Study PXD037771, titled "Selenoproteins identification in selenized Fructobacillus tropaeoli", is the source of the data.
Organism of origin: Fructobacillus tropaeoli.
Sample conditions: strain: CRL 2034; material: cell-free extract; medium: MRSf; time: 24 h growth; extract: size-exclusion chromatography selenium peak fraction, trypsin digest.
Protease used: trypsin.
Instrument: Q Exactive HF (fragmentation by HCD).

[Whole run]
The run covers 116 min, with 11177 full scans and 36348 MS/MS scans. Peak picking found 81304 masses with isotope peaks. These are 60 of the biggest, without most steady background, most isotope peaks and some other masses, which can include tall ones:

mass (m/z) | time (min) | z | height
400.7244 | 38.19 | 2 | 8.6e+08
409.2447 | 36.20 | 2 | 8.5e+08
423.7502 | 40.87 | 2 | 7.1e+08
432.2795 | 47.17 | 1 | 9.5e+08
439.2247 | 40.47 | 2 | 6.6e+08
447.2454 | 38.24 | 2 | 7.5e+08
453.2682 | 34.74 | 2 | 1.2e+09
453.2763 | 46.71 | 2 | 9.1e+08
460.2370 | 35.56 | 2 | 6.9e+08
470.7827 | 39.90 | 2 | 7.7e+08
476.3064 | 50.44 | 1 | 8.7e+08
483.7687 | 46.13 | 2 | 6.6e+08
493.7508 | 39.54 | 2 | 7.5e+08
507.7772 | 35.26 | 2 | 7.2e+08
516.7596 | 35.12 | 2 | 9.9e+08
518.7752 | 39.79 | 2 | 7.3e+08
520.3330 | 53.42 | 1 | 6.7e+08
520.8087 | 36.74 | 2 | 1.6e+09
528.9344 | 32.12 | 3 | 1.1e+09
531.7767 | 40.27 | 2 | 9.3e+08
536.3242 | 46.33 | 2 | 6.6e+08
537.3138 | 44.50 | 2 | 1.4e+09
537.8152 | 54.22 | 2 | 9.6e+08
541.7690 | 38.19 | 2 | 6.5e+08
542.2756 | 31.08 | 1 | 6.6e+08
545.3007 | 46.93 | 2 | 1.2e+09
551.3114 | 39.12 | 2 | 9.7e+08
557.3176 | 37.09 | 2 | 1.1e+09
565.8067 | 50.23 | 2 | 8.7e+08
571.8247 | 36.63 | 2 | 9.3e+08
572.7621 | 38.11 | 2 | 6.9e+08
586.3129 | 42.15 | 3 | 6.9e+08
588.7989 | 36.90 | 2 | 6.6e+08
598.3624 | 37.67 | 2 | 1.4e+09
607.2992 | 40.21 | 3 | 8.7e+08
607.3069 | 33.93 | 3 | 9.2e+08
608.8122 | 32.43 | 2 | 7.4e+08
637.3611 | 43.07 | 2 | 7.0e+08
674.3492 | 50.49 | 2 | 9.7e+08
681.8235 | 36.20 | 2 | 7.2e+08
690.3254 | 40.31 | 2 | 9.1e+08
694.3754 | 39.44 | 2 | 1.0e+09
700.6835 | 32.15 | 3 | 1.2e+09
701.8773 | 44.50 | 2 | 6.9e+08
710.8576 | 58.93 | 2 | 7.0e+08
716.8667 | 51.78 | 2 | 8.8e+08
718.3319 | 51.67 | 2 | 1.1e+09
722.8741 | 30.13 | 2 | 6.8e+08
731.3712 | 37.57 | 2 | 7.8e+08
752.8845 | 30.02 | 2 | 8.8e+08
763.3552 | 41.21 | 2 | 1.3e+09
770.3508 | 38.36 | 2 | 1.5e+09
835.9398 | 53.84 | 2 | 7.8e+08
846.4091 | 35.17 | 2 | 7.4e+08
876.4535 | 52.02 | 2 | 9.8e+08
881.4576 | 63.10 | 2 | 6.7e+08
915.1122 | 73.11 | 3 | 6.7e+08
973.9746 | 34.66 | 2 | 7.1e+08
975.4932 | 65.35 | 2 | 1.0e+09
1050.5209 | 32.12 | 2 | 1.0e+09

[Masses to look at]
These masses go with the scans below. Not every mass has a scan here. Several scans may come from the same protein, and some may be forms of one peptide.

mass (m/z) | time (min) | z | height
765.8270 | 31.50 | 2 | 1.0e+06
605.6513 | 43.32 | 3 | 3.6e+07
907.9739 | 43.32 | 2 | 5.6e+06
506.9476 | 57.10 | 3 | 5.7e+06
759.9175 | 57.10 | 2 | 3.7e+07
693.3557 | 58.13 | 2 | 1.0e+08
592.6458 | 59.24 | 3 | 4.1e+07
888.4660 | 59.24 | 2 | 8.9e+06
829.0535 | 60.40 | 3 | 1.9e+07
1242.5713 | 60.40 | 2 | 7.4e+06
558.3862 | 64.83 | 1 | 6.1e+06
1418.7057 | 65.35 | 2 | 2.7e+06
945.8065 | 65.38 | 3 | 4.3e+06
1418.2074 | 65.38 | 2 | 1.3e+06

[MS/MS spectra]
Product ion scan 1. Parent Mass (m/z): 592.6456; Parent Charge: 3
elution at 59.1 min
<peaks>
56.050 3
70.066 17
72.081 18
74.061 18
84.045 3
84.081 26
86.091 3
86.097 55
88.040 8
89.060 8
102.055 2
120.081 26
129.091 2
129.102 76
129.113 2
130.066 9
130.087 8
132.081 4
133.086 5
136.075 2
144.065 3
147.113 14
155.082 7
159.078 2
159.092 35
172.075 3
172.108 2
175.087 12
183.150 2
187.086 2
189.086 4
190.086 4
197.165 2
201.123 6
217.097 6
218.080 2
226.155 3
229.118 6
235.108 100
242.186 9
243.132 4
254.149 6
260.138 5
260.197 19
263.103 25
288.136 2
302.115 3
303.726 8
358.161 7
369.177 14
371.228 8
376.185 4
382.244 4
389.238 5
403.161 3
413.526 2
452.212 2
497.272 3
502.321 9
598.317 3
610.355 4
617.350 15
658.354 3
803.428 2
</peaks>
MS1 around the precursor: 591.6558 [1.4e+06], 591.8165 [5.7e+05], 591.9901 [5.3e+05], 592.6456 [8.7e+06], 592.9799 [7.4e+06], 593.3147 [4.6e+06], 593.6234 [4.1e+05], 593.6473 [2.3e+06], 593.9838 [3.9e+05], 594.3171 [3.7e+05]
Annotation:
- 147.113: y(1) +K
- 74.061: y(1)²⁺
- 260.197: y(2) +L
- 389.238: y(3) +E
- 502.321: y(4) +I
- 617.350: y(5) +D
- 803.428: y(6) +W
- 263.103: b(2) +DF
- 376.185: b(3) +I
- 658.354: b(6) +KPG
- 129.102: y(1)-H2O
- 130.087: y(1)-NH3
- 242.186: y(2)-H2O
- 371.228: y(3)-H2O
- 88.040: a(1)
- 235.108: a(2)
- 155.082: int(PG)
- 201.123: int(DI-CO)
- 226.155: int(KP)
- 229.118: int(DI)
- 243.132: int(IE)
- 254.149: int(PGV)
- 260.138: int(TW-CO)
- 288.136: int(TW)
- 302.115: int(WD)
- 358.161: int(DIE)
- 369.177: int(PGVD)
- 382.244: int(KPGV)
- 403.161: int(DTW)
- 70.066: immonium P
- 72.081: immonium V
- 84.045: immonium E-H2O
- 84.081: immonium K-NH3
- 86.097: immonium L/I
- 102.055: immonium E
- 120.081: immonium F
- 159.092: immonium W
Interpretation: DFIKPGVDTWDIELK
P(correct): 99%
From: Methionine aminopeptidase (map, A0A3F3GYI9)

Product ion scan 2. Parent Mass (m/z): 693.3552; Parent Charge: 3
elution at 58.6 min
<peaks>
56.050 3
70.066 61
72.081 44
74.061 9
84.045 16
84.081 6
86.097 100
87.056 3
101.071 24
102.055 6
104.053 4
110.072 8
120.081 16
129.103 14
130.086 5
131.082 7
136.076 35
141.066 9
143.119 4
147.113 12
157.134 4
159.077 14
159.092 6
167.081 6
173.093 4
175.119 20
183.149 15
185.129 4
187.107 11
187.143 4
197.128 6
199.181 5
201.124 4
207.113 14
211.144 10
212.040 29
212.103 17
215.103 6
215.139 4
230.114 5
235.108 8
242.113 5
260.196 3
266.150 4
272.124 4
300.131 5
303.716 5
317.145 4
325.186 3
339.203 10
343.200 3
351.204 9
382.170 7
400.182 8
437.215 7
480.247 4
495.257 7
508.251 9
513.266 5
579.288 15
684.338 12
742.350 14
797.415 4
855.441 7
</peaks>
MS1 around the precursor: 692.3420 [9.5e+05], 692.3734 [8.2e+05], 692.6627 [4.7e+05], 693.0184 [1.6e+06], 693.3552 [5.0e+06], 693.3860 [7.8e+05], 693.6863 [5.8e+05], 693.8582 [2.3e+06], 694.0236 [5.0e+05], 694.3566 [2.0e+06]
Annotation:
- 147.113: y(1) +K
- 74.061: y(1)²⁺
- 351.204: y(3) +GF
- 480.247: y(4) +E
- 684.338: y(6) +GF
- 797.415: y(7) +I
- 235.108: b(2) +AY
- 129.103: y(1)-H2O
- 130.086: y(1)-NH3
- 207.113: a(2)
- 183.149: int(PL-CO)
- 197.128: int(VP)
- 211.144: int(PL)
- 339.203: int(PLQ)
- 70.066: immonium P
- 72.081: immonium V
- 84.045: immonium E-H2O
- 84.081: immonium K-NH3
- 86.097: immonium L/I
- 101.071: immonium Q
- 102.055: immonium E
- 110.072: immonium H
- 120.081: immonium F
- 136.076: immonium Y
Interpretation: AYIEDHGGVPLQIGFEGFK at M+1
P(correct): 35%
From: Methionine aminopeptidase (map, A0A3F3GYI9), if the peptide is right

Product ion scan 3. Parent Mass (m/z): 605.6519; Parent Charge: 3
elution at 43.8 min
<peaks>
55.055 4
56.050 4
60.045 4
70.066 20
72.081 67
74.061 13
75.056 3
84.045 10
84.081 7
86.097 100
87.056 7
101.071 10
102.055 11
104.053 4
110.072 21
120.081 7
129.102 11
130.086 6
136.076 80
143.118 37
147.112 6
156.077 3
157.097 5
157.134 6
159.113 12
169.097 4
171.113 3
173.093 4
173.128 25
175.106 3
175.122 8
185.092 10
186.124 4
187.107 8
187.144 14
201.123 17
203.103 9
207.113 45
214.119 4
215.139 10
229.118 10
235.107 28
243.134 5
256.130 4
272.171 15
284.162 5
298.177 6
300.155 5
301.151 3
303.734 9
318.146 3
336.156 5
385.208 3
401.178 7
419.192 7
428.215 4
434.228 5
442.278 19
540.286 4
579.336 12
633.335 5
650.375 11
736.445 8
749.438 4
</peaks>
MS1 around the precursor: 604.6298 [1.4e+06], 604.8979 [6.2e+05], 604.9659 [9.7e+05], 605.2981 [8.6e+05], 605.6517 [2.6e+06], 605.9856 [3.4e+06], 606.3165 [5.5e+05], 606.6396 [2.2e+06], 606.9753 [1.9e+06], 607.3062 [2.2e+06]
Annotation:
- 175.122: y(1) +R
- 272.171: y(2) +P
- 442.278: y(4) +GL
- 579.336: y(5) +H
- 650.375: y(6) +A
- 749.438: y(7) +V
- 540.286: y(10)²⁺ +NSE
- 633.335: y(12)²⁺ +SV
- 235.107: b(2) +YA
- 336.156: b(3) +T
- 318.146: b(3)-H2O
- 419.192: b(4)-H2O
- 207.113: a(2)
- 143.118: int(VA-CO)
- 159.113: int(SV-CO)
- 169.097: int(SV-H2O)
- 171.113: int(VA)
- 173.093: int(AT)
- 173.128: int(IS-CO)
- 175.106: int(TT-CO)
- 185.092: int(TT-H2O)
- 186.124: int(VN-CO)
- 187.107: int(SV)
- 187.144: int(TI-CO)
- 201.123: int(IS)
- 203.103: int(TT)
- 214.119: int(VN)
- 215.139: int(TI)
- 229.118: int(EV)
- 300.155: int(EVA)
- 301.151: int(SVN)
- 60.045: immonium S
- 70.066: immonium P
- 72.081: immonium V
- 74.061: immonium T
- 84.045: immonium E-H2O
- 86.097: immonium L/I
- 87.056: immonium N
- 102.055: immonium E
- 110.072: immonium H
- 136.076: immonium Y
Interpretation: YATTISVNSEVAHGLPR
P(correct): 99%
From: Methionine aminopeptidase (map, A0A3F3GYI9)

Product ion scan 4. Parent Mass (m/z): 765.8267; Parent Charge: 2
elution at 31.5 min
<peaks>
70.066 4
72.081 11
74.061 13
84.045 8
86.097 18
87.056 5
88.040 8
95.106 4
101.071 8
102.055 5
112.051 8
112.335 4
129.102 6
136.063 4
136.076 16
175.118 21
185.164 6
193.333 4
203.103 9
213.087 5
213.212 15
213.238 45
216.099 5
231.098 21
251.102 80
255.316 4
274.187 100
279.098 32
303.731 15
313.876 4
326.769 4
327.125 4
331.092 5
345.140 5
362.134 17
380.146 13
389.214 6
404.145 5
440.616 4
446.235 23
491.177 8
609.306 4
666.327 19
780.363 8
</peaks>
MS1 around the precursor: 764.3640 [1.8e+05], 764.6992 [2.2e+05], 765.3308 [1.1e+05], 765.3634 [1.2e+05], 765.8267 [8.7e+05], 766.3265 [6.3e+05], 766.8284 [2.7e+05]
Annotation:
- 175.118: y(1) +R
- 274.187: y(2) +V
- 389.214: y(3) +D
- 446.235: y(4) +G
- 666.327: y(6) +GY
- 780.363: y(7) +N
- 279.098: b(2) +DY
- 380.146: b(3) +T
- 362.134: b(3)-H2O
- 491.177: b(4)-H2O
- 88.040: a(1)
- 251.102: a(2)
- 203.103: int(TE-CO)
- 213.087: int(TE-H2O)
- 231.098: int(TE)
- 345.140: int(TEN)
- 72.081: immonium V
- 74.061: immonium T
- 84.045: immonium E-H2O
- 87.056: immonium N
- 101.071: immonium Q
- 102.055: immonium E
- 136.076: immonium Y
Interpretation: DYTENQNGYGDVR
P(correct): 99%
From: Methionine aminopeptidase (map, A0A3F3GYI9)

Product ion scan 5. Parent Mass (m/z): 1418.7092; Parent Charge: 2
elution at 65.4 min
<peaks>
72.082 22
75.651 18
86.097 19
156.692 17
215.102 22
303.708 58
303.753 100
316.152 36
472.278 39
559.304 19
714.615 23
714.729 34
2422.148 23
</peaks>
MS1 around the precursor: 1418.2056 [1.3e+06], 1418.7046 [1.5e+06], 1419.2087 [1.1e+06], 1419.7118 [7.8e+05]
Annotation:
- 472.278: y(4)
- 559.304: y(5) +S
- 215.102: b(2) +VD
- 316.152: b(3) +T
- 72.082: immonium V
- 86.097: immonium L/I
Interpretation: VDTVVGLDGAVSDSAWTYAVGNVSPEVK at M+1
P(correct): 60%
From: Methionine aminopeptidase (map, A0A3F3GYI9), if the peptide is right

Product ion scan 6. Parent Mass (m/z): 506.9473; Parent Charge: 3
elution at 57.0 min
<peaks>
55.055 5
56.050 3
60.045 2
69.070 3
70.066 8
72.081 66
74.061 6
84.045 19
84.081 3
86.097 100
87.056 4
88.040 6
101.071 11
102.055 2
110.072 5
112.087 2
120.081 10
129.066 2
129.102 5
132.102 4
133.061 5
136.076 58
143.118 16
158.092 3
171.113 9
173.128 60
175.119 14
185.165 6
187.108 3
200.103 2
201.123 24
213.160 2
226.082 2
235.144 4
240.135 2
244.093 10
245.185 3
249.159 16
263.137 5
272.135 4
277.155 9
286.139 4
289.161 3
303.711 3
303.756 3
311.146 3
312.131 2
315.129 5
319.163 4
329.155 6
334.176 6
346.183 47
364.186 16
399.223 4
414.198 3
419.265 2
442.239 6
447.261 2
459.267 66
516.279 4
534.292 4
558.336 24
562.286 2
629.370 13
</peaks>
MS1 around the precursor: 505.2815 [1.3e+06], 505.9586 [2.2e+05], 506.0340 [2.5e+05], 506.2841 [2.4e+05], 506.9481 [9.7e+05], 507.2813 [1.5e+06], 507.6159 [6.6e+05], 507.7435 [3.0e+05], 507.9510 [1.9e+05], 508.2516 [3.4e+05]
Annotation:
- 175.119: y(1) +R
- 289.161: y(2) +N
- 346.183: y(3) +G
- 459.267: y(4) +I
- 558.336: y(5) +V
- 629.370: y(6) +A
- 201.123: b(2) +SL
- 364.186: b(3) +Y
- 534.292: b(5) +LG
- 158.092: y(1)-NH3
- 272.135: y(2)-NH3
- 329.155: y(3)-NH3
- 442.239: y(4)-NH3
- 516.279: b(5)-H2O
- 60.045: a(1)
- 173.128: a(2)
- 143.118: int(LG-CO)
- 171.113: int(LG)
- 185.165: int(VI-CO)
- 200.103: int(QA)
- 213.160: int(VI)
- 244.093: int(DQ)
- 249.159: int(LY-CO)
- 277.155: int(LY)
- 286.139: int(GID)
- 315.129: int(DQA)
- 334.176: int(YLG)
- 399.223: int(LGID)
- 414.198: int(GIDQ)
- 447.261: int(LYLG)
- 72.081: immonium V
- 84.045: immonium Q-NH3
- 86.097: immonium L/I
- 87.056: immonium N
- 88.040: immonium D
- 101.071: immonium Q
- 112.087: immonium R-NH3
- 136.076: immonium Y
Interpretation: SLYLGIDQAVIGNR
P(correct): 99%
From: Methionine aminopeptidase (map, A0A3F3GYI9)

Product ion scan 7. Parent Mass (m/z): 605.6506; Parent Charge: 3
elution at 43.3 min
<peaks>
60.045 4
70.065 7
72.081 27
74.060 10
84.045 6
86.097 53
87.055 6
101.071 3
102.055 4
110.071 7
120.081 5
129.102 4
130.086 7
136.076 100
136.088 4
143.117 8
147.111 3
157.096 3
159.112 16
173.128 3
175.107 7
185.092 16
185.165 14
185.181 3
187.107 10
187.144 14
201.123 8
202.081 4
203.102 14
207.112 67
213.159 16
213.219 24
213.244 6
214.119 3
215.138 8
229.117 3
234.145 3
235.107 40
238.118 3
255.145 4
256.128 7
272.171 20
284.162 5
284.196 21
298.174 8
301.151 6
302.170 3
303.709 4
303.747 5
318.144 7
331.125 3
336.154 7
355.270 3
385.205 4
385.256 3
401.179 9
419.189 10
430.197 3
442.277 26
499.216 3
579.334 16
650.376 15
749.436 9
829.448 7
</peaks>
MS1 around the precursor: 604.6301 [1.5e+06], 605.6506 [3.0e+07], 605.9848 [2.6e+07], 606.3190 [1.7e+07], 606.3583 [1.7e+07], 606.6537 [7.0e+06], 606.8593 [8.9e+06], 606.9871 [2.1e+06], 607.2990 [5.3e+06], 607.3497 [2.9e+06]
The same precursor as scan 3 and at about the same time. The peaks in common include scan 3's b(2), b(3), y(2), y(4), y(5), y(6) and y(7).
Annotation:
- 272.171: y(2) +PR
- 385.256: y(3) +L
- 442.277: y(4) +G
- 579.334: y(5) +H
- 650.376: y(6) +A
- 749.436: y(7) +V
- 235.107: b(2) +YA
- 336.154: b(3) +T
- 255.145: y(2)-NH3
- 318.144: b(3)-H2O
- 419.189: b(4)-H2O
- 207.112: a(2)
- 159.112: int(SV-CO)
- 173.128: int(IS-CO)
- 175.107: int(TT-CO)
- 185.092: int(TT-H2O)
- 187.107: int(SV)
- 187.144: int(TI-CO)
- 201.123: int(IS)
- 202.081: int(NS)
- 203.102: int(TT)
- 214.119: int(VN)
- 215.138: int(TI)
- 229.117: int(EV)
- 284.162: int(TIS-H2O)
- 301.151: int(SVN)
- 302.170: int(TIS)
- 331.125: int(NSE)
- 60.045: immonium S
- 70.065: immonium P
- 72.081: immonium V
- 74.060: immonium T
- 84.045: immonium E-H2O
- 86.097: immonium L/I
- 87.055: immonium N
- 102.055: immonium E
- 110.071: immonium H
- 136.076: immonium Y
Interpretation: YATTISVNSEVAHGLPR
P(correct): 99%
From: Methionine aminopeptidase (map, A0A3F3GYI9)

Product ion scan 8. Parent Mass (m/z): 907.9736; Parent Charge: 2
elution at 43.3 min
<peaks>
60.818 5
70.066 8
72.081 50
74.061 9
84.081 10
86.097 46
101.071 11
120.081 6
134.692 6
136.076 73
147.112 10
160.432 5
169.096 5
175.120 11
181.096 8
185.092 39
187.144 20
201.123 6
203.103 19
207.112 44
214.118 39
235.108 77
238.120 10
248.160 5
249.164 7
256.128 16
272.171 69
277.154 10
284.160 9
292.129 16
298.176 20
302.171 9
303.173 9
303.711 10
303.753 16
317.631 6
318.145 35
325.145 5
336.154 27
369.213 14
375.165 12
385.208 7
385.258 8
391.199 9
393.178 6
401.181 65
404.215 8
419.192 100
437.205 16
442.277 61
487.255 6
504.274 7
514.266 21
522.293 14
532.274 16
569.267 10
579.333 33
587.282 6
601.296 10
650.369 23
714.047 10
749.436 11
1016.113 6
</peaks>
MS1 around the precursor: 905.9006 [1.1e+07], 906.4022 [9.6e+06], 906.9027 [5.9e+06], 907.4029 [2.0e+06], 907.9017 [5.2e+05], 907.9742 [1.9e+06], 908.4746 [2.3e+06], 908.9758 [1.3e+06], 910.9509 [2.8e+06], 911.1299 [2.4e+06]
Same neutral mass as scan 3, at another charge and at about the same time. Shared peaks include that scan's b(2), b(3), y(1), y(2), y(4), y(5), y(6) and y(7).
Annotation:
- 175.120: y(1) +R
- 272.171: y(2) +P
- 385.258: y(3) +L
- 442.277: y(4) +G
- 579.333: y(5) +H
- 650.369: y(6) +A
- 749.436: y(7) +V
- 235.108: b(2) +YA
- 336.154: b(3) +T
- 437.205: b(4) +T
- 318.145: b(3)-H2O
- 419.192: b(4)-H2O
- 532.274: b(5)-H2O
- 207.112: a(2)
- 185.092: int(TT-H2O)
- 201.123: int(IS)
- 203.103: int(TT)
- 214.118: int(VN)
- 284.160: int(TIS-H2O)
- 302.171: int(TIS)
- 70.066: immonium P
- 72.081: immonium V
- 74.061: immonium T
- 86.097: immonium L/I
- 136.076: immonium Y
Interpretation: YATTISVNSEVAHGLPR
P(correct): 99%
From: Methionine aminopeptidase (map, A0A3F3GYI9)

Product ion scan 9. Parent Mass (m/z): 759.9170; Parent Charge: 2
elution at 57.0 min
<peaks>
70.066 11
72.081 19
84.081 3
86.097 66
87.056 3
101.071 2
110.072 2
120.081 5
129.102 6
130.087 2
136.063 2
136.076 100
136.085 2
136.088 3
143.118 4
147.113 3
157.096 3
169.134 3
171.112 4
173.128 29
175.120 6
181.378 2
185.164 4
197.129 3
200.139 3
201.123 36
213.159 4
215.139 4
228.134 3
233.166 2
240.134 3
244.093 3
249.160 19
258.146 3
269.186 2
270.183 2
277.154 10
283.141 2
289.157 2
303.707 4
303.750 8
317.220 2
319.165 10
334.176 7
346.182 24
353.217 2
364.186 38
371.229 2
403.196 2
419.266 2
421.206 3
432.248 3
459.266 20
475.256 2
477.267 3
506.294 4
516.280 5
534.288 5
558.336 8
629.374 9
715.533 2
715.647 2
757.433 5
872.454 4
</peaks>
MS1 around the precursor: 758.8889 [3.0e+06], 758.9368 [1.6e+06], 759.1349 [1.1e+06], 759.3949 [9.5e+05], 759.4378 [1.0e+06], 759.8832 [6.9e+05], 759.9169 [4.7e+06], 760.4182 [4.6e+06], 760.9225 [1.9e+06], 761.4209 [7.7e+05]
The same neutral mass as scan 6, at another charge and at about the same time. The peaks in common include scan 6's b(3), b(5), y(1), y(2), y(3), y(4), y(5) and y(6).
Annotation:
- 175.120: y(1) +R
- 289.157: y(2) +N
- 346.182: y(3) +G
- 459.266: y(4) +I
- 558.336: y(5) +V
- 629.374: y(6) +A
- 757.433: y(7) +Q
- 872.454: y(8) +D
- 201.123: b(2) +SL
- 364.186: b(3) +Y
- 477.267: b(4) +L
- 534.288: b(5) +G
- 516.280: b(5)-H2O
- 173.128: a(2)
- 506.294: a(5)
- 143.118: int(LG-CO)
- 171.112: int(LG)
- 185.164: int(VI-CO)
- 213.159: int(VI)
- 244.093: int(DQ)
- 249.160: int(LY-CO)
- 270.183: int(VIG)
- 277.154: int(LY)
- 334.176: int(YLG)
- 72.081: immonium V
- 86.097: immonium L/I
- 87.056: immonium N
- 101.071: immonium Q
- 136.076: immonium Y
Interpretation: SLYLGIDQAVIGNR
P(correct): 99%
From: Methionine aminopeptidase (map, A0A3F3GYI9)

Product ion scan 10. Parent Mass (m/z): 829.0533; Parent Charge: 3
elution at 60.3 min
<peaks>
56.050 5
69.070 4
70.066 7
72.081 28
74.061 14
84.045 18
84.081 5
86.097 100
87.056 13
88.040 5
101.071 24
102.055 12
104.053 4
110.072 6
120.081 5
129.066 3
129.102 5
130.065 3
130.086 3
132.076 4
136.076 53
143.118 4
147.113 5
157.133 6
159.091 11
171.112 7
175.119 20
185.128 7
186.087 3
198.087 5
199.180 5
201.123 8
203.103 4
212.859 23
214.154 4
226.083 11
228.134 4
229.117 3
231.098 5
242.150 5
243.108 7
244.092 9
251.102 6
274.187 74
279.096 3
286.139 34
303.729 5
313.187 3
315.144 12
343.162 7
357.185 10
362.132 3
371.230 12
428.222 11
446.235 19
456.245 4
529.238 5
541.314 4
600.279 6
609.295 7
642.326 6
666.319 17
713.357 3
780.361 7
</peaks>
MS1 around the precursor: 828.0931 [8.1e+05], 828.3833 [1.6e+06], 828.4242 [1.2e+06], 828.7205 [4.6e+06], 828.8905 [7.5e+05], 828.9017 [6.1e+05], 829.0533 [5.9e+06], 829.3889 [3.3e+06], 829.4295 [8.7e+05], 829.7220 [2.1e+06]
Annotation:
- 175.119: y(1) +R
- 274.187: y(2) +V
- 446.235: y(4) +GD
- 609.295: y(5) +Y
- 666.319: y(6) +G
- 780.361: y(7) +N
- 171.112: b(2) +IG
- 286.139: b(3) +D
- 456.245: b(5) +IG
- 642.326: b(6) +W
- 713.357: b(7) +A
- 428.222: y(4)-H2O
- 143.118: a(2)
- 157.133: int(AI-CO)
- 185.128: int(AI)
- 201.123: int(DI-CO)
- 203.103: int(TE-CO)
- 214.154: int(IQ-CO)
- 229.117: int(DI)
- 231.098: int(TE)
- 242.150: int(IQ)
- 243.108: int(NQ)
- 244.092: int(QD)
- 251.102: int(DY-CO)
- 279.096: int(DY)
- 313.187: int(AIQ)
- 315.144: int(GWA)
- 343.162: int(GDIG)
- 72.081: immonium V
- 74.061: immonium T
- 84.045: immonium E-H2O
- 86.097: immonium L/I
- 87.056: immonium N
- 88.040: immonium D
- 101.071: immonium Q
- 102.055: immonium E
- 136.076: immonium Y
- 159.091: immonium W
Interpretation: IGDIGWAIQDYTENQNGYGDVR at M+1
P(correct): 98%
From: Methionine aminopeptidase (map, A0A3F3GYI9)

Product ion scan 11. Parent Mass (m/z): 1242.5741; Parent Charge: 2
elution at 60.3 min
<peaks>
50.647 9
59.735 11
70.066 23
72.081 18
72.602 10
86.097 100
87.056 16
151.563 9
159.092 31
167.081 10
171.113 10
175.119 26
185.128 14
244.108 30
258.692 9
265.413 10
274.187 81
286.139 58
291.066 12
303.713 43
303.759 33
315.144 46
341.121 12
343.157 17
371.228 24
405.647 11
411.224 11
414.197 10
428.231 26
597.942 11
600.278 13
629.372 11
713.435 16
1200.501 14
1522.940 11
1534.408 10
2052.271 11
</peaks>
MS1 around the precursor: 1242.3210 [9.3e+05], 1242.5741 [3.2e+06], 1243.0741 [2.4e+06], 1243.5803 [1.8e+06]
Annotation:
- 175.119: y(1) +R
- 274.187: y(2) +V
- 171.113: b(2) +IG
- 286.139: b(3) +D
- 428.231: y(4)-H2O
- 185.128: int(AI)
- 244.108: int(GW)
- 315.144: int(GWA)
- 72.081: immonium V
- 86.097: immonium L/I
- 87.056: immonium N
- 159.092: immonium W
Interpretation: IGDIGWAIQDYTENQNGYGDVR
P(correct): 60%
From: Methionine aminopeptidase (map, A0A3F3GYI9), if the peptide is right

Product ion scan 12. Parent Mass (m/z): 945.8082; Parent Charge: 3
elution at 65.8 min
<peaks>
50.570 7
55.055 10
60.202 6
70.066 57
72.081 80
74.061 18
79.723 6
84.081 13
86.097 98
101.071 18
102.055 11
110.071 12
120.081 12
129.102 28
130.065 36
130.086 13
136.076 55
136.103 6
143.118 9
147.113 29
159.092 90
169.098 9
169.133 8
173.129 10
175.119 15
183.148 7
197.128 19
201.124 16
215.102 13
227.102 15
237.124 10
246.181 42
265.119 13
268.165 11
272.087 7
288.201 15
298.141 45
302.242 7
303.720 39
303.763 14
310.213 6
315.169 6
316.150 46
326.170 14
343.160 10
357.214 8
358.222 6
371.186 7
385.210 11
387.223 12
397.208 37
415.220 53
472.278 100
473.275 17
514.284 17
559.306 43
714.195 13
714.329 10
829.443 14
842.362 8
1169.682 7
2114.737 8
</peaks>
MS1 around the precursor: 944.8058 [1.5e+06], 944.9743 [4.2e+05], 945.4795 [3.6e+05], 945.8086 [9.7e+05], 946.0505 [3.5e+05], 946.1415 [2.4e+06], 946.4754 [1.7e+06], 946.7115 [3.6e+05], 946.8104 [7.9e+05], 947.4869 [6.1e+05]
Annotation:
- 147.113: y(1) +K
- 74.061: y(1)²⁺
- 246.181: y(2) +V
- 472.278: y(4) +PE
- 559.306: y(5) +S
- 829.443: y(8) +GNV
- 215.102: b(2) +VD
- 316.150: b(3) +T
- 415.220: b(4) +V
- 514.284: b(5) +V
- 129.102: y(1)-H2O
- 130.086: y(1)-NH3
- 357.214: y(3)-H2O
- 298.141: b(3)-H2O
- 397.208: b(4)-H2O
- 387.223: a(4)
- 173.129: int(TV-CO)
- 201.124: int(TV)
- 227.102: int(PE)
- 237.124: int(TY-CO)
- 265.119: int(TY)
- 315.169: int(GAVS)
- 326.170: int(PEV)
- 343.160: int(GLDG)
- 385.210: int(VGLD)
- 70.066: immonium P
- 72.081: immonium V
- 84.081: immonium K-NH3
- 86.097: immonium L/I
- 102.055: immonium E
- 136.076: immonium Y
- 159.092: immonium W
Interpretation: VDTVVGLDGAVSDSAWTYAVGNVSPEVK
P(correct): 90%
From: Methionine aminopeptidase (map, A0A3F3GYI9)

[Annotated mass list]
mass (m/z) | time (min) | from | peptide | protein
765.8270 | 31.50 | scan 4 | DYTENQNGYGDVR | map
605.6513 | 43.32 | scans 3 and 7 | YATTISVNSEVAHGLPR | map
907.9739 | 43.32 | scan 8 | YATTISVNSEVAHGLPR | map
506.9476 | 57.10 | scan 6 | SLYLGIDQAVIGNR | map
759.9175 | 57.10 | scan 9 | SLYLGIDQAVIGNR | map
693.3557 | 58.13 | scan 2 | AYIEDHGGVPLQIGFEGFK at M+1 (only a guess) | map, if the peptide is right
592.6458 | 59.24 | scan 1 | DFIKPGVDTWDIELK | map
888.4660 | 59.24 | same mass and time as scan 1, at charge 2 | DFIKPGVDTWDIELK | map
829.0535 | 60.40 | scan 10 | IGDIGWAIQDYTENQNGYGDVR at M+1 | map
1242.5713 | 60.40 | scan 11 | IGDIGWAIQDYTENQNGYGDVR (uncertain) | map, if the peptide is right
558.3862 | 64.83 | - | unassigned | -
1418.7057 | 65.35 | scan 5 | VDTVVGLDGAVSDSAWTYAVGNVSPEVK at M+1 (uncertain) | map, if the peptide is right
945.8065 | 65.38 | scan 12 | VDTVVGLDGAVSDSAWTYAVGNVSPEVK | map
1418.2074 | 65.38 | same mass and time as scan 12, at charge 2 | VDTVVGLDGAVSDSAWTYAVGNVSPEVK | map

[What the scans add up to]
- Scans 1, 3, 4, 6, 7, 8, 9, 10 and 12: 6 peptides of Methionine aminopeptidase (map, A0A3F3GYI9). These scans cover residues 29-43, 65-81, 94-121 and 130-165 of its 262 residues. Scans 2, 5 and 11 may belong here too.